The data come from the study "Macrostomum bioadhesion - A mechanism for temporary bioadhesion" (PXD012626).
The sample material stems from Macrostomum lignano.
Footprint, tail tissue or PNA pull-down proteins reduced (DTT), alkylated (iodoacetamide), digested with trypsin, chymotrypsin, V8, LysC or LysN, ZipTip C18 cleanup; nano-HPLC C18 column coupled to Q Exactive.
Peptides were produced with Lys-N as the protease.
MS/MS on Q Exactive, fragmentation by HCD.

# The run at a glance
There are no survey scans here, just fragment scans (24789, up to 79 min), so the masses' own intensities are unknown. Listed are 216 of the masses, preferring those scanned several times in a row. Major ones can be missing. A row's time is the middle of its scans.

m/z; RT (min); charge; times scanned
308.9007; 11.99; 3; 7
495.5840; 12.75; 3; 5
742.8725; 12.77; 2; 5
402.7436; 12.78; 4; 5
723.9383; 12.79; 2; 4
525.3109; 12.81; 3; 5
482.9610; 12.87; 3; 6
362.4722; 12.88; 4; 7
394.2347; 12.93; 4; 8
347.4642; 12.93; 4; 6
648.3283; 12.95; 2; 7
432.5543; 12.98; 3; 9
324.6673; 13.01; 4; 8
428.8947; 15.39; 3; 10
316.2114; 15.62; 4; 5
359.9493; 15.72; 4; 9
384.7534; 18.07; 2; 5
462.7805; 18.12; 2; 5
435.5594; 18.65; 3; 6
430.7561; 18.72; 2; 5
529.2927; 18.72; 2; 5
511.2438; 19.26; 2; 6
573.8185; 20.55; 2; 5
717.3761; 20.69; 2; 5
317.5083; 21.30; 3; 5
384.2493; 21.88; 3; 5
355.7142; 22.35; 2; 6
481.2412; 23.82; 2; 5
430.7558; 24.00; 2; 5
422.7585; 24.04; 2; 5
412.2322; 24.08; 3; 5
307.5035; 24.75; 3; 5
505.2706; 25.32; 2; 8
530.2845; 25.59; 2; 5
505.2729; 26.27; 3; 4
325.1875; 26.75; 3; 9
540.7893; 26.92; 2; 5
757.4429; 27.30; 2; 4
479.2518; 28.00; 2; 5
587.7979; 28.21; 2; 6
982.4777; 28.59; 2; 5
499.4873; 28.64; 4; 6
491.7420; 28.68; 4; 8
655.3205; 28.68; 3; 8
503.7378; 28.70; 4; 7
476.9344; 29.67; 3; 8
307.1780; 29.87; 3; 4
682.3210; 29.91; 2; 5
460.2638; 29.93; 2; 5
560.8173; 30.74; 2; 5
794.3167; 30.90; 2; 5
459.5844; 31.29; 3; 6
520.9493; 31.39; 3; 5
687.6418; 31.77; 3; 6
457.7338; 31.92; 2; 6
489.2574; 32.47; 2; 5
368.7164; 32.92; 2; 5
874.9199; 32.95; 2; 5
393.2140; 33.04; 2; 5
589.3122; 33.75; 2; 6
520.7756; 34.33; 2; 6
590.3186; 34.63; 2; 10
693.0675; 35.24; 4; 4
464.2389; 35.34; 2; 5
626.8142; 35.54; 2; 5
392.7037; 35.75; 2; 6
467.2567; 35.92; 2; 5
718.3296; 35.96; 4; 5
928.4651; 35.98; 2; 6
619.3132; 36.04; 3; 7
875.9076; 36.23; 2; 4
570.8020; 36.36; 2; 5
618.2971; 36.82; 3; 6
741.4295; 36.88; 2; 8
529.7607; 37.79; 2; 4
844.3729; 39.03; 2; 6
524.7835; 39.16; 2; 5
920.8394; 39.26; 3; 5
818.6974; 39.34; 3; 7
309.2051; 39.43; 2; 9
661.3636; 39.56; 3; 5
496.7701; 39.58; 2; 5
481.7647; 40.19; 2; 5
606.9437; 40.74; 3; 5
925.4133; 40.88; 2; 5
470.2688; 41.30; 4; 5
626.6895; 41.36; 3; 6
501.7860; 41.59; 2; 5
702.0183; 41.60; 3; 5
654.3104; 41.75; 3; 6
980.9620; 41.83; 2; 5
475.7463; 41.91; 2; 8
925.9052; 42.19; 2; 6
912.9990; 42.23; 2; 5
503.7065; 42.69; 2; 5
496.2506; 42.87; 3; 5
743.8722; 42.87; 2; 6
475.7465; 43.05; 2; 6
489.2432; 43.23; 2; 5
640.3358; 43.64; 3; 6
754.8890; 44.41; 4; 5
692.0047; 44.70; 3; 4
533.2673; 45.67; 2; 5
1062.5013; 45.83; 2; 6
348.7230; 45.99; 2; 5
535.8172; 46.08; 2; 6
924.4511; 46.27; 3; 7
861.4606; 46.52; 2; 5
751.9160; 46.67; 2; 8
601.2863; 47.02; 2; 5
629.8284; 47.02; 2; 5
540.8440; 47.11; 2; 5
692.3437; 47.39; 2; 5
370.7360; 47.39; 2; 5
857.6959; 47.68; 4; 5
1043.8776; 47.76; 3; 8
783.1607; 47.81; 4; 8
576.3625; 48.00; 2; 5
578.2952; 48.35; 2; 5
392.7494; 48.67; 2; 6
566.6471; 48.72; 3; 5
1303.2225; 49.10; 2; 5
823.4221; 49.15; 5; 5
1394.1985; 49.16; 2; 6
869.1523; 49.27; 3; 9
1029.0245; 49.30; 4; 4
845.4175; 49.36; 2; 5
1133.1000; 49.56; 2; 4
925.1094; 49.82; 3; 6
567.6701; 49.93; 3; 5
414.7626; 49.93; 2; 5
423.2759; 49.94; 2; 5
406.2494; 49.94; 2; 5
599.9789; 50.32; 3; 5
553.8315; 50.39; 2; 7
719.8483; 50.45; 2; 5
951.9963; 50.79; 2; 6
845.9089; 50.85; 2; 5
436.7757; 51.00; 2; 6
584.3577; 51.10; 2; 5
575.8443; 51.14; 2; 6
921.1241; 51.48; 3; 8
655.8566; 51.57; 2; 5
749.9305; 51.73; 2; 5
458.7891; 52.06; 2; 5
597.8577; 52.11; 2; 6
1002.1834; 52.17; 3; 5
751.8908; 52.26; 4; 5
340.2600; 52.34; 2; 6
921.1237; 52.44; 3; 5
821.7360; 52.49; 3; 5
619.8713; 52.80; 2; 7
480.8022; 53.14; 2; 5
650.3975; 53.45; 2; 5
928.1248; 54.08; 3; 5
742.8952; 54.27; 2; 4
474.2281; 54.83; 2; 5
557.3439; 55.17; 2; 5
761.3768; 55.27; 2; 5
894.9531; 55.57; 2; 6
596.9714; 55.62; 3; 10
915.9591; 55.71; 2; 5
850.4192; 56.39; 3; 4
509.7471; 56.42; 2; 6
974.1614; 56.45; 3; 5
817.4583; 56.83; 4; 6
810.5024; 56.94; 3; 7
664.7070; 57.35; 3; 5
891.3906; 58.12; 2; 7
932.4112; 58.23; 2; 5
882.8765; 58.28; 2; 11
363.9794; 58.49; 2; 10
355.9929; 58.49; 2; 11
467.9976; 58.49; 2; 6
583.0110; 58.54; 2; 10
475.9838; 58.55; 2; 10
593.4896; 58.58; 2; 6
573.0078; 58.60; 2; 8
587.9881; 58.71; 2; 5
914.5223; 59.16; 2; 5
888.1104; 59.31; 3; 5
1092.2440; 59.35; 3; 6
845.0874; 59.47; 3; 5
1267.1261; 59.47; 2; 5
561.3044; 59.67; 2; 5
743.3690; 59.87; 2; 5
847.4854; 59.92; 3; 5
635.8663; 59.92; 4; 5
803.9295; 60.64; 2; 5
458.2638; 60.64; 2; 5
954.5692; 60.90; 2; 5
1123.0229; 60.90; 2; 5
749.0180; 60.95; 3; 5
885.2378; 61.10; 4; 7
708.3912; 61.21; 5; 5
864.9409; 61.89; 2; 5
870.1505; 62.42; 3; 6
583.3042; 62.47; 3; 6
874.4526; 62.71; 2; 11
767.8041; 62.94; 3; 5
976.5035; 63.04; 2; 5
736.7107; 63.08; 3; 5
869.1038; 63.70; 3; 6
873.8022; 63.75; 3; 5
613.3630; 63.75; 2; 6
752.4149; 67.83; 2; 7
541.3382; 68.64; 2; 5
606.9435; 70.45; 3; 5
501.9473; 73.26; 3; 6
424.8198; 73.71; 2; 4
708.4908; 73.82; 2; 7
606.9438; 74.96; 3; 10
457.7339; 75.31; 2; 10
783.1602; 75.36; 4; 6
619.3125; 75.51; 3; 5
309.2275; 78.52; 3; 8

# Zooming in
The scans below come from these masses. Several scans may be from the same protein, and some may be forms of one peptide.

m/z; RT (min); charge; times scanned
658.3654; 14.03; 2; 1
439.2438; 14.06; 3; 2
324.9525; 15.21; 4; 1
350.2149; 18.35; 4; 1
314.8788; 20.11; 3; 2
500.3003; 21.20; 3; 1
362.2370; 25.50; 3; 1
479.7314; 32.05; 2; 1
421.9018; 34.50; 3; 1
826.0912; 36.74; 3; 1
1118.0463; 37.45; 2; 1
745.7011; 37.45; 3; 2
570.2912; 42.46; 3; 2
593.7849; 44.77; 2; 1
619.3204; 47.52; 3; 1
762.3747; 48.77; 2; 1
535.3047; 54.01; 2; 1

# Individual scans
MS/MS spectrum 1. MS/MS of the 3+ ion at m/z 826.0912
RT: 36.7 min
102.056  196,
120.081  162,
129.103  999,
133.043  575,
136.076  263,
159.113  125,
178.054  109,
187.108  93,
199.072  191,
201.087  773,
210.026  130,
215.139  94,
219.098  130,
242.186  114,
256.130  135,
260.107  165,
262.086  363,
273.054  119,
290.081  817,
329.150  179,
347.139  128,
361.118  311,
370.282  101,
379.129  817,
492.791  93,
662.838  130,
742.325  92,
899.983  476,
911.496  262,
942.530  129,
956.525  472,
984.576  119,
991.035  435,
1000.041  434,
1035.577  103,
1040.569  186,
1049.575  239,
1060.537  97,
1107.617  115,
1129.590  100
Best hit: KLKATEAELIEERDTALSVC[Carbamidomethyl]EA, probable, 90%
From: Malate dehydrogenase (A0A1I8HCV7)
Ions assigned:
102.056 Imm-E
133.043 Imm-C(cam)
159.113 int(SV-CO)
187.108 int(SV)
201.087 y2-H2O
219.098 y2
242.186 b2
260.107 int(VC[Carbamidomethyl])
262.086 int(C[Carbamidomethyl]E-CO)
290.081 int(C[Carbamidomethyl]E)
347.139 int(SVC[Carbamidomethyl])
361.118 y3-H2O
370.282 b3
379.129 y3
492.791 b9^2+
899.983 b16^2+
956.525 b17^2+
984.576 b9
991.035 b18-H2O^2+
1000.041 b18^2+
1040.569 b19-H2O^2+
1049.575 b19^2+
1129.590 b20^2+

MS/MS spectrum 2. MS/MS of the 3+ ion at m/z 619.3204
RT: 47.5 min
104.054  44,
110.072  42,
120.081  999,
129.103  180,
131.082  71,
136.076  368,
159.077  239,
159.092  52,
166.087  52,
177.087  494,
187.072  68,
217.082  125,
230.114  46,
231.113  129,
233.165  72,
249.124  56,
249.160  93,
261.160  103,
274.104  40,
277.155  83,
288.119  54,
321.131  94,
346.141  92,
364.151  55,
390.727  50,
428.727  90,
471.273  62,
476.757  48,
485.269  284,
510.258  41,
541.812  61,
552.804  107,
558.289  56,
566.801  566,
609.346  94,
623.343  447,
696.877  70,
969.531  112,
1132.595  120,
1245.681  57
Best hit: KAARPNSMLYLFTDASA, probable, 90%
From: VWFA domain-containing protein (BOX15_Mlig016172g1, A0A267EET3)
Ions assigned:
104.054 Imm-M
120.081 Imm-F
136.076 Imm-Y
159.077 y2-H2O
177.087 y2
187.072 int(DA)
217.082 int(TD)
230.114 y3-H2O
231.113 int(FT-H2O)
233.165 int(LF-CO)
249.124 int(FT)
249.160 int(LY-CO)
261.160 int(LF)
274.104 int(DAS)
277.155 int(LY)
288.119 int(TDA)
346.141 int(FTD-H2O)
364.151 int(FTD)
428.727 b8^2+
476.757 b9-NH3^2+
485.269 b9^2+
558.289 b10-NH3^2+
566.801 b10^2+
623.343 b11^2+
696.877 b12^2+
969.531 b9
1132.595 b10
1245.681 b11

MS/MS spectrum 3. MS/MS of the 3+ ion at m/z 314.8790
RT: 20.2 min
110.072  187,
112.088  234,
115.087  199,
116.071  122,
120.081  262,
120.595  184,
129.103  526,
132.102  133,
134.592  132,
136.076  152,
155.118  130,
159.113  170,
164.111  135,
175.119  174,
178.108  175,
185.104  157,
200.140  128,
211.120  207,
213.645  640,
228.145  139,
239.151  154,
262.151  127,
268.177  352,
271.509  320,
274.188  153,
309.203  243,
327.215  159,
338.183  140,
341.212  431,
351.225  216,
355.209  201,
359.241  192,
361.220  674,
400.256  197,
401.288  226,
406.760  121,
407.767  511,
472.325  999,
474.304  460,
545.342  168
Best hit: KRSVARLL, probable, 90%
From: VWFA domain-containing protein (BOX15_Mlig016172g1, A0A267EET3)
Ions assigned:
112.088 Imm-R-NH3
132.102 y1
134.592 b2-NH3^2+
178.108 b3-NH3^2+
268.177 b2-NH3
309.203 parent-NH3^3+
327.215 int(VAR)
341.212 b6-NH3^2+
355.209 b3-NH3
401.288 y3
407.767 y7^2+
472.325 y4

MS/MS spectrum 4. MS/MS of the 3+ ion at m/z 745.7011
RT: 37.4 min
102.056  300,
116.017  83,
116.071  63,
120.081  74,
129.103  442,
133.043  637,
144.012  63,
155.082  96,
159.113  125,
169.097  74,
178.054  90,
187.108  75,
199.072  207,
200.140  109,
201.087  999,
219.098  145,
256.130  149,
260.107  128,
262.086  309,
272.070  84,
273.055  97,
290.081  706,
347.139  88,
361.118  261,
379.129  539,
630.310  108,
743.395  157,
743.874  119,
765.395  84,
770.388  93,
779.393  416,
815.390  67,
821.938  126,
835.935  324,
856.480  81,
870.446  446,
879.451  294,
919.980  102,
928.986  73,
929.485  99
Against scan 1, the neutral mass is about 241.17 Da lighter. Recurring here: scan 1's y2 and y3. Moved by the same mass, divided by the ion's charge: scan 1's b9 to 743.395 (b7 here), b16^2+ to 779.393 (b14^2+ here), b17^2+ to 835.935 (b15^2+ here), b18^2+ to 879.451 (b16^2+ here), b19^2+ to 928.986 (b17^2+ here).
Best hit: KATEAELIEERDTALSVC[Carbamidomethyl]EA, secure, 99%
From: Malate dehydrogenase (A0A1I8HCV7)
Ions assigned:
102.056 Imm-E
133.043 Imm-C(cam)
159.113 int(SV-CO)
169.097 int(SV-H2O)
187.108 int(SV)
200.140 b2
201.087 y2-H2O
219.098 y2
260.107 int(VC[Carbamidomethyl])
262.086 int(C[Carbamidomethyl]E-CO)
272.070 int(C[Carbamidomethyl]E-H2O)
290.081 int(C[Carbamidomethyl]E)
347.139 int(SVC[Carbamidomethyl])
361.118 y3-H2O
379.129 y3
630.310 b6
743.395 b7
743.874 b13^2+
770.388 b14-H2O^2+
779.393 b14^2+
835.935 b15^2+
856.480 b8
870.446 b16-H2O^2+
879.451 b16^2+
919.980 b17-H2O^2+
928.986 b17^2+
929.485 b17^2+ iso1

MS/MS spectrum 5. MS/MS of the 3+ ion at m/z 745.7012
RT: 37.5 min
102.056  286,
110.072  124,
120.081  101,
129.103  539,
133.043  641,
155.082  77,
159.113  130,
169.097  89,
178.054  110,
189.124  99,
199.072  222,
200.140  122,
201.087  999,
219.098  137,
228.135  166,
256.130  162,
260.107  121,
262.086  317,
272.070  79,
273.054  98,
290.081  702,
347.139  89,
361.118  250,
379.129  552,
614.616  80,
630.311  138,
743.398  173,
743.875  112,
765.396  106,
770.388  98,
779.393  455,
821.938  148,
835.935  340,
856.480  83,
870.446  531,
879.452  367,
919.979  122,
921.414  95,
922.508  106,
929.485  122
Same precursor as scan 4 and at about the same time. Recurring here: that scan's b7, b8, b13^2+, b14^2+, b15^2+, b16^2+, y2 and y3.
Best hit: KATEAELIEERDTALSVC[Carbamidomethyl]EA, secure, 99%
From: Malate dehydrogenase (A0A1I8HCV7)
Ions assigned:
102.056 Imm-E
133.043 Imm-C(cam)
200.140 b2
201.087 y2-H2O
219.098 y2
260.107 int(VC[Carbamidomethyl])
262.086 int(C[Carbamidomethyl]E-CO)
272.070 int(C[Carbamidomethyl]E-H2O)
290.081 int(C[Carbamidomethyl]E)
347.139 int(SVC[Carbamidomethyl])
361.118 y3-H2O
379.129 y3
630.311 b6
743.398 b7
743.875 b13^2+
770.388 b14-H2O^2+
779.393 b14^2+
835.935 b15^2+
856.480 b8
870.446 b16-H2O^2+
879.452 b16^2+
919.979 b17-H2O^2+

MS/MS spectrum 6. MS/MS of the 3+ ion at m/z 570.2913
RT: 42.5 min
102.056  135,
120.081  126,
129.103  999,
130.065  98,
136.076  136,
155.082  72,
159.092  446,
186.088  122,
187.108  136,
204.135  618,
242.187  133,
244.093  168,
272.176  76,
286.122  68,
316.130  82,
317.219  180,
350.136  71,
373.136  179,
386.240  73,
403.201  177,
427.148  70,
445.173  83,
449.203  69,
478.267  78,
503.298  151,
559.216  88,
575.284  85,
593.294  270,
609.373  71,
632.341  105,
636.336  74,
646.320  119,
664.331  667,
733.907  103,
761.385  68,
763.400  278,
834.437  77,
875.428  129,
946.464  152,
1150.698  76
Best hit: KSVYDAVANEEWLKG, secure, 99%
From: Malate dehydrogenase (A0A1I8HCV7)
Ions assigned:
102.056 Imm-E
136.076 Imm-Y
159.092 Imm-W
186.088 int(AN)
187.108 y2-NH3
204.135 y2
242.187 int(LK)
244.093 int(NE)
316.130 int(EW)
317.219 y3
350.136 int(YDA)
373.136 int(NEE)
445.173 int(EEW)
449.203 int(VYDA)
478.267 b4
503.298 y4
559.216 int(NEEW)
575.284 b5-H2O
593.294 b5
632.341 y5
636.336 a6
646.320 b6-H2O
664.331 b6
761.385 y6
763.400 b7
834.437 b8
875.428 y7
946.464 y8

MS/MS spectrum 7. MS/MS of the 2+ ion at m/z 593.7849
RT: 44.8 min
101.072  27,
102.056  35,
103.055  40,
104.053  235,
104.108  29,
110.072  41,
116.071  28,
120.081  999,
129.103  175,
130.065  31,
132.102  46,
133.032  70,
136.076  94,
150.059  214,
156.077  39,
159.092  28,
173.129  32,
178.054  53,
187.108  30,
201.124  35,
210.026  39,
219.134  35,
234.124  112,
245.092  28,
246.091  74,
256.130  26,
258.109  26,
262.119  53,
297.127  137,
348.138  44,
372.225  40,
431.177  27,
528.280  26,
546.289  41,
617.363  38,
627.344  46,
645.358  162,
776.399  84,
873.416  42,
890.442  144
Best hit: KSGVSSVMNFM, secure, 99%
From: VWFA domain-containing protein (BOX15_Mlig016172g1, A0A267EET3)
Ions assigned:
104.053 Imm-M
120.081 Imm-F
150.059 y1
187.108 int(VS)
234.124 int(NF-CO)
246.091 int(MN)
256.130 b3-NH3
262.119 int(NF)
297.127 y2
372.225 b4
528.280 b6-H2O
546.289 b6
617.363 a7
627.344 b7-H2O
645.358 b7
776.399 b8
873.416 b9-NH3
890.442 b9

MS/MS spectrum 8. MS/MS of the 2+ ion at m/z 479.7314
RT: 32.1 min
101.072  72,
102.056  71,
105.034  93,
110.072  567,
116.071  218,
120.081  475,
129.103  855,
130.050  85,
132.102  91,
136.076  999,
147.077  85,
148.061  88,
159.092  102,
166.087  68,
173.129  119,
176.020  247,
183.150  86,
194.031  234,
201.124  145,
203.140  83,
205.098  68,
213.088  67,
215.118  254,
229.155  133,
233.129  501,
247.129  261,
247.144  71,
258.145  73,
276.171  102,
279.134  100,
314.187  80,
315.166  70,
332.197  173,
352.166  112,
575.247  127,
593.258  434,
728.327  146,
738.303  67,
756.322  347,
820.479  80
Best hit: KGEYDYLA, favoured, 75%
From: VWFA domain-containing protein (BOX15_Mlig016172g1, A0A267EET3), if the peptide is right
Ions assigned:
102.056 Imm-E
136.076 Imm-Y
203.140 y2
315.166 b3
575.247 b5-H2O
593.258 b5
728.327 a6
738.303 b6-H2O
756.322 b6

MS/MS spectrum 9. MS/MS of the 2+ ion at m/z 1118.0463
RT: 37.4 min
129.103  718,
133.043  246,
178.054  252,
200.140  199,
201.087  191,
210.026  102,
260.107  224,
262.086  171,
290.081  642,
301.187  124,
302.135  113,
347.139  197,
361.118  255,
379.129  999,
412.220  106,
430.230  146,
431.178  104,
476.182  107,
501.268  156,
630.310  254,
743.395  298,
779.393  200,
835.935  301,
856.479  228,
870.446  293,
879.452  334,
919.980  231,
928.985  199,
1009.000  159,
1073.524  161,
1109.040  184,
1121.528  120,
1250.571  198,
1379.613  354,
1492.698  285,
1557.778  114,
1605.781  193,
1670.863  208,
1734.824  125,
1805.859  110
The same neutral mass as scan 4, in a different charge state and at about the same time. The peaks in common include that scan's b6, b7, b8, b14^2+, b15^2+, b16^2+, b17^2+ and y3.
Best hit: KATEAELIEERDTALSVC[Carbamidomethyl]EA, secure, 99%
From: Malate dehydrogenase (A0A1I8HCV7)
Ions assigned:
133.043 Imm-C(cam)
200.140 b2
201.087 y2-H2O
260.107 int(VC[Carbamidomethyl])
262.086 int(C[Carbamidomethyl]E-CO)
290.081 int(C[Carbamidomethyl]E)
301.187 b3
302.135 int(ATE)
347.139 int(SVC[Carbamidomethyl])
361.118 y3-H2O
379.129 y3
412.220 b4-H2O
430.230 b4
431.178 int(TEAE)
476.182 int(SVC[Carbamidomethyl]E)
501.268 b5
630.310 b6
743.395 b7
779.393 b14^2+
835.935 b15^2+
856.479 b8
870.446 b16-H2O^2+
879.452 b16^2+
919.980 b17-H2O^2+
928.985 b17^2+
1009.000 b18^2+
1073.524 b19^2+
1109.040 parent-H2O^2+
1121.528 y10
1250.571 y11
1379.613 y12
1492.698 y13
1557.778 b14
1605.781 y14
1670.863 b15
1734.824 y15
1805.859 y16

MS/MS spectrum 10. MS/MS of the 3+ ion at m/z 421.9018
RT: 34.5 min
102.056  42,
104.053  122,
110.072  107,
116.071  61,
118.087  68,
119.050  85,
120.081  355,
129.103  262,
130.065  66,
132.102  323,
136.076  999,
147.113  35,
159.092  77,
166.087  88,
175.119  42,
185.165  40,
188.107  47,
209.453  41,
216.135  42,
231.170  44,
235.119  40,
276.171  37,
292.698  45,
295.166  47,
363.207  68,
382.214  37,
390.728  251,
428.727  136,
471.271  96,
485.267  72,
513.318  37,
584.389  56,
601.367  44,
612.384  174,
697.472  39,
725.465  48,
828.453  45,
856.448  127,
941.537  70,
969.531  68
Compared with scan 2, this peptide measures about 592.26 Da lighter. Shared peaks include that scan's b8^2+, b9 and b9^2+.
Best hit: KAARPNSMLYL, probable, 90%
From: VWFA domain-containing protein (BOX15_Mlig016172g1, A0A267EET3)
Ions assigned:
104.053 Imm-M
132.102 y1
136.076 Imm-Y
295.166 y2
363.207 b7^2+
428.727 b8^2+
485.267 b9^2+
828.453 a8
856.448 b8
941.537 a9
969.531 b9

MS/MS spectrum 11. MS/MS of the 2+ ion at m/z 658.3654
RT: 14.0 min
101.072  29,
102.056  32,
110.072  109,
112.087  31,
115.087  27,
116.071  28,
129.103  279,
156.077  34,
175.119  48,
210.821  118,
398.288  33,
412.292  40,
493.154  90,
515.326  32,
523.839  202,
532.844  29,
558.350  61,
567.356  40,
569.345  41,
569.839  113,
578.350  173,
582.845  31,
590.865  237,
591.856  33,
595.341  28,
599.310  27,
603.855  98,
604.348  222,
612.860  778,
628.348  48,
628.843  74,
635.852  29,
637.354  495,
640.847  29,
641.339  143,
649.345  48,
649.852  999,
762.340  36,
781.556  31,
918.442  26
Best hit: KLRRIRPGC[Carbamidomethyl]C[Carbamidomethyl], probable, 90%
From: VWFA domain-containing protein (BOX15_Mlig016172g1, A0A267EET3)
Ions assigned:
112.087 Imm-R-NH3
398.288 b3
412.292 b6^2+
493.154 y4
569.345 b9^2+
649.852 parent-NH3^2+
762.340 y6
918.442 y7

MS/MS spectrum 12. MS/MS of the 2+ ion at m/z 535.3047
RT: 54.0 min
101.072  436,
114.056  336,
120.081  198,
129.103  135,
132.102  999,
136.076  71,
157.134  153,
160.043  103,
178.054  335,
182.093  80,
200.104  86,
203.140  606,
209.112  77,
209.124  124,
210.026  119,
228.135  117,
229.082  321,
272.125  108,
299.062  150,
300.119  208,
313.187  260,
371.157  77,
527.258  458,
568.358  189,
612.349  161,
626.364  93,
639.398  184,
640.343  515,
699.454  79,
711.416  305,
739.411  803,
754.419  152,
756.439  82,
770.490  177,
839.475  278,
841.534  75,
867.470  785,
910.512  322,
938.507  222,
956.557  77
Best hit: [Acetyl]-ADAARIVQAL, secure, 99%
From: Importin N-terminal domain-containing protein (A0A1I8IP51)
Ions assigned:
101.072 Imm-Q
114.056 b1
132.102 y1
200.104 int(QA)
203.140 y2
228.135 int(VQ)
229.082 b2
272.125 a3
300.119 b3
313.187 y3-H2O
371.157 b4
527.258 b5
612.349 a6
640.343 b6
699.454 y6
711.416 a7
739.411 b7
770.490 y7
839.475 a8
841.534 y8
867.470 b8
910.512 a9
938.507 b9
956.557 y9

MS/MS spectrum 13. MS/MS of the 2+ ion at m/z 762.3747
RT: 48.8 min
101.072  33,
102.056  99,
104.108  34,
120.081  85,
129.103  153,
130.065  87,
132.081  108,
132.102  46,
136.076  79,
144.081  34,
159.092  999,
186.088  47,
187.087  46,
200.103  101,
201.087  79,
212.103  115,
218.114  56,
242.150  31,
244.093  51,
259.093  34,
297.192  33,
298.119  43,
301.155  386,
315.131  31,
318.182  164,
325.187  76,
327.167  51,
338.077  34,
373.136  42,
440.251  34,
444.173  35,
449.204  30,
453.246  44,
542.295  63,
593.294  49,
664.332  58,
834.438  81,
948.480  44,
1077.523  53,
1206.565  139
Compared with scan 6, this peptide measures about 185.12 Da lighter. Recurring here: that scan's b5, b6 and b8. Shifted by that mass: that scan's y3 to 132.102 (y1 here), y4 to 318.182 (y2 here).
Best hit: KSVYDAVANEEWL, secure, 99%
From: Malate dehydrogenase (A0A1I8HCV7)
Ions assigned:
102.056 Imm-E
132.102 y1
136.076 Imm-Y
159.092 Imm-W
186.088 int(AN)
242.150 int(AVA)
244.093 int(NE)
259.093 int(EE)
297.192 b3-H2O
315.131 int(ANE)
318.182 y2
373.136 int(NEE)
444.173 int(ANEE)
449.204 int(VYDA)
593.294 b5
664.332 b6
834.438 b8
948.480 b9
1077.523 b10
1206.565 b11

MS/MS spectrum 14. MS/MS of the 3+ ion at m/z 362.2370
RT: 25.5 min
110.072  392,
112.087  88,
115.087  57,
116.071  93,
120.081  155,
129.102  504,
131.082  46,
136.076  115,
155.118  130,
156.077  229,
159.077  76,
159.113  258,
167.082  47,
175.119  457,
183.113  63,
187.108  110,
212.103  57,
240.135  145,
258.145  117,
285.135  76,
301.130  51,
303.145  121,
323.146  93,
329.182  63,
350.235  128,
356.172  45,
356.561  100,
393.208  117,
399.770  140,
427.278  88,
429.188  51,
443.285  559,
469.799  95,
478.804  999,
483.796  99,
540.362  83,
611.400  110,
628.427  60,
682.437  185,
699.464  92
Best hit: KASVAALLRR, secure, 99%
From: VWFA domain-containing protein (BOX15_Mlig016172g1, A0A267EET3)
Ions assigned:
112.087 Imm-R-NH3
131.082 int(AS-CO)
159.077 int(AS)
159.113 int(SV-CO)
175.119 y1
183.113 b2-NH3
187.108 int(SV)
240.135 int(ASV-H2O)
258.145 int(ASV)
329.182 int(ASVA)
350.235 y6^2+
356.561 parent-NH3^3+
399.770 y7^2+
427.278 y3-NH3
443.285 y8^2+
469.799 y9-H2O^2+
478.804 y9^2+
540.362 y4-NH3
611.400 y5-NH3
628.427 y5
682.437 y6-NH3
699.464 y6

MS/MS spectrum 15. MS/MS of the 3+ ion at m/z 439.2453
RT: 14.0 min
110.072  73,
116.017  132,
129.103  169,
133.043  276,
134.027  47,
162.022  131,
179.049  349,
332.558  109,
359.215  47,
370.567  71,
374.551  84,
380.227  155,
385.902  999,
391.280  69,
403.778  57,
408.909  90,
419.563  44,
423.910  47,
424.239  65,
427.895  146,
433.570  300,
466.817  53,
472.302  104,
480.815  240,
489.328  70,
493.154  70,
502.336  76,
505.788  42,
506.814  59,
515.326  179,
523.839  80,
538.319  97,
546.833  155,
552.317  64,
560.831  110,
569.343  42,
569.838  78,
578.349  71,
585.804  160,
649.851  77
Best hit: KLRRIRPGC[Carbamidomethyl]C[Carbamidomethyl], probable, 90%
From: VWFA domain-containing protein (BOX15_Mlig016172g1, A0A267EET3)
Ions assigned:
133.043 Imm-C(cam)
179.049 y1
403.778 b6-NH3^2+
433.570 parent-NH3^3+
480.815 b8-NH3^2+
489.328 b8^2+
493.154 y4
560.831 b9-NH3^2+
569.343 b9^2+
585.804 y9-NH3^2+

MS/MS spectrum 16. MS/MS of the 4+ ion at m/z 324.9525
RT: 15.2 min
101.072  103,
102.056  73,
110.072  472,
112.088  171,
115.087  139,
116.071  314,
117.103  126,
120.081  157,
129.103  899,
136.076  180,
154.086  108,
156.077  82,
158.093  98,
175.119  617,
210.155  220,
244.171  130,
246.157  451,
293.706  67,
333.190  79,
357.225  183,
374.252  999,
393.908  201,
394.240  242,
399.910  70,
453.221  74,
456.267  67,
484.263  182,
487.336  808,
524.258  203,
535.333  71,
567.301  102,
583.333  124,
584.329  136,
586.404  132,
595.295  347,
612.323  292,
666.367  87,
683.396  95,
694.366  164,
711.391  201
Best hit: VQQRGAAVIKAR, secure, 99%
From: Malate dehydrogenase (A0A1I8HCV7)
Ions assigned:
101.072 Imm-Q
112.088 Imm-R-NH3
158.093 y1-NH3
175.119 y1
244.171 y4^2+
246.157 y2
293.706 y5^2+
357.225 y10^3+
374.252 y3
399.910 y11^3+
487.336 y4
535.333 y10^2+
586.404 y5
683.396 a7
694.366 b7-NH3
711.391 b7

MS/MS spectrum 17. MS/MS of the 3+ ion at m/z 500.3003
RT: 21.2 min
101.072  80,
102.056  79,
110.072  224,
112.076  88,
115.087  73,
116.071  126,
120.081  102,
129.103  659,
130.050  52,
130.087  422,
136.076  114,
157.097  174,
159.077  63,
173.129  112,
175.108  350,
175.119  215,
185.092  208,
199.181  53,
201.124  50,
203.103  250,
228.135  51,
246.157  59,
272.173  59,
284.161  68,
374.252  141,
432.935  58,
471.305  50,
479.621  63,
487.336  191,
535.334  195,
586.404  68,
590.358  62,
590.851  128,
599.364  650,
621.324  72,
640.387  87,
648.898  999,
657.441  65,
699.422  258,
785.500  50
Relative to scan 16, the neutral mass is about 202.10 Da heavier. The peaks in common include that scan's y1, y2, y3, y4, y5 and y10^2+.
Best hit: TTVQQRGAAVIKAR, secure, 99%
From: Malate dehydrogenase (A0A1I8HCV7)
Ions assigned:
101.072 Imm-Q
173.129 int(TV-CO)
175.108 a2
175.119 y1
185.092 b2-H2O
201.124 int(TV)
203.103 b2
228.135 int(VQ)
246.157 y2
284.161 b3-H2O
374.252 y3
432.935 y12^3+
471.305 y9^2+
487.336 y4
535.334 y10^2+
586.404 y5
590.851 y11-NH3^2+
599.364 y11^2+
640.387 y12-NH3^2+
648.898 y12^2+
657.441 y6
699.422 y13^2+
785.500 y8

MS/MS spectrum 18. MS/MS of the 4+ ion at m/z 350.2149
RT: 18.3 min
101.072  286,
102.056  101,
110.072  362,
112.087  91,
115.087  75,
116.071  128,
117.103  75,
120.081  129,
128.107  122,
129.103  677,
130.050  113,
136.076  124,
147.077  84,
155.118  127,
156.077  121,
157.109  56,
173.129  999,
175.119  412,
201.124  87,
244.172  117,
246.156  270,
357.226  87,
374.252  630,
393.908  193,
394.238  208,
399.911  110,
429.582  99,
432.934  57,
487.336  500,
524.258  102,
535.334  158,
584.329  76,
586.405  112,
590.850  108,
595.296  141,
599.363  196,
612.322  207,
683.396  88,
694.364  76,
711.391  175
Against scan 17, this peptide measures about 101.05 Da lighter. The peaks in common include that scan's y1, y2, y3, y4, y5, y10^2+, y11^2+ and y12^3+.
Best hit: TVQQRGAAVIKAR, secure, 99%
From: Malate dehydrogenase (A0A1I8HCV7)
Ions assigned:
101.072 Imm-Q
112.087 Imm-R-NH3
157.109 y1-H2O
173.129 a2
175.119 y1
201.124 b2
244.172 y4^2+
246.156 y2
357.226 y10^3+
374.252 y3
399.911 y11^3+
432.934 y12^3+
487.336 y4
535.334 y10^2+
586.405 y5
590.850 y11-NH3^2+
599.363 y11^2+

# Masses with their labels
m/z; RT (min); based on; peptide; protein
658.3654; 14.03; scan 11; KLRRIRPGC[Carbamidomethyl]C[Carbamidomethyl]; VWFA domain-containing protein (A0A267EET3)
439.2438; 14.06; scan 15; KLRRIRPGC[Carbamidomethyl]C[Carbamidomethyl]; VWFA domain-containing protein (A0A267EET3)
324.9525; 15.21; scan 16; VQQRGAAVIKAR; Malate dehydrogenase (A0A1I8HCV7)
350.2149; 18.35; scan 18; TVQQRGAAVIKAR; Malate dehydrogenase (A0A1I8HCV7)
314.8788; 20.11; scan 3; KRSVARLL; VWFA domain-containing protein (A0A267EET3)
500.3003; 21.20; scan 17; TTVQQRGAAVIKAR; Malate dehydrogenase (A0A1I8HCV7)
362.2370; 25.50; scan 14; KASVAALLRR; VWFA domain-containing protein (A0A267EET3)
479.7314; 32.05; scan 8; KGEYDYLA (uncertain); VWFA domain-containing protein (A0A267EET3), if the peptide is right
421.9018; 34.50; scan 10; KAARPNSMLYL; VWFA domain-containing protein (A0A267EET3)
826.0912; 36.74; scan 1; KLKATEAELIEERDTALSVC[Carbamidomethyl]EA; Malate dehydrogenase (A0A1I8HCV7)
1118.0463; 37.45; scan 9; KATEAELIEERDTALSVC[Carbamidomethyl]EA; Malate dehydrogenase (A0A1I8HCV7)
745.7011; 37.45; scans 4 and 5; KATEAELIEERDTALSVC[Carbamidomethyl]EA; Malate dehydrogenase (A0A1I8HCV7)
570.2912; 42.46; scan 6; KSVYDAVANEEWLKG; Malate dehydrogenase (A0A1I8HCV7)
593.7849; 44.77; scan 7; KSGVSSVMNFM; VWFA domain-containing protein (A0A267EET3)
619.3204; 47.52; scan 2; KAARPNSMLYLFTDASA; VWFA domain-containing protein (A0A267EET3)
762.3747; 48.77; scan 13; KSVYDAVANEEWL; Malate dehydrogenase (A0A1I8HCV7)
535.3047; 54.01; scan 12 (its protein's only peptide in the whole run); [Acetyl]-ADAARIVQAL; Importin N-terminal domain-containing protein (A0A1I8IP51) (rests on one peptide)

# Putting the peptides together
- Scans 1, 4, 5, 6, 9, 13, 16, 17 and 18: 7 peptides of Malate dehydrogenase (A0A1I8HCV7). These scans cover residues 205-219, 223-236 and 310-331 of its 331 residues.
- Scans 2, 3, 7, 10, 11, 14 and 15: 6 peptides of VWFA domain-containing protein (BOX15_Mlig016172g1, A0A267EET3). These scans cover residues 173-189, 195-204, 271-280, 436-443 and 484-494 of its 534 residues. Scan 8 may belong here too.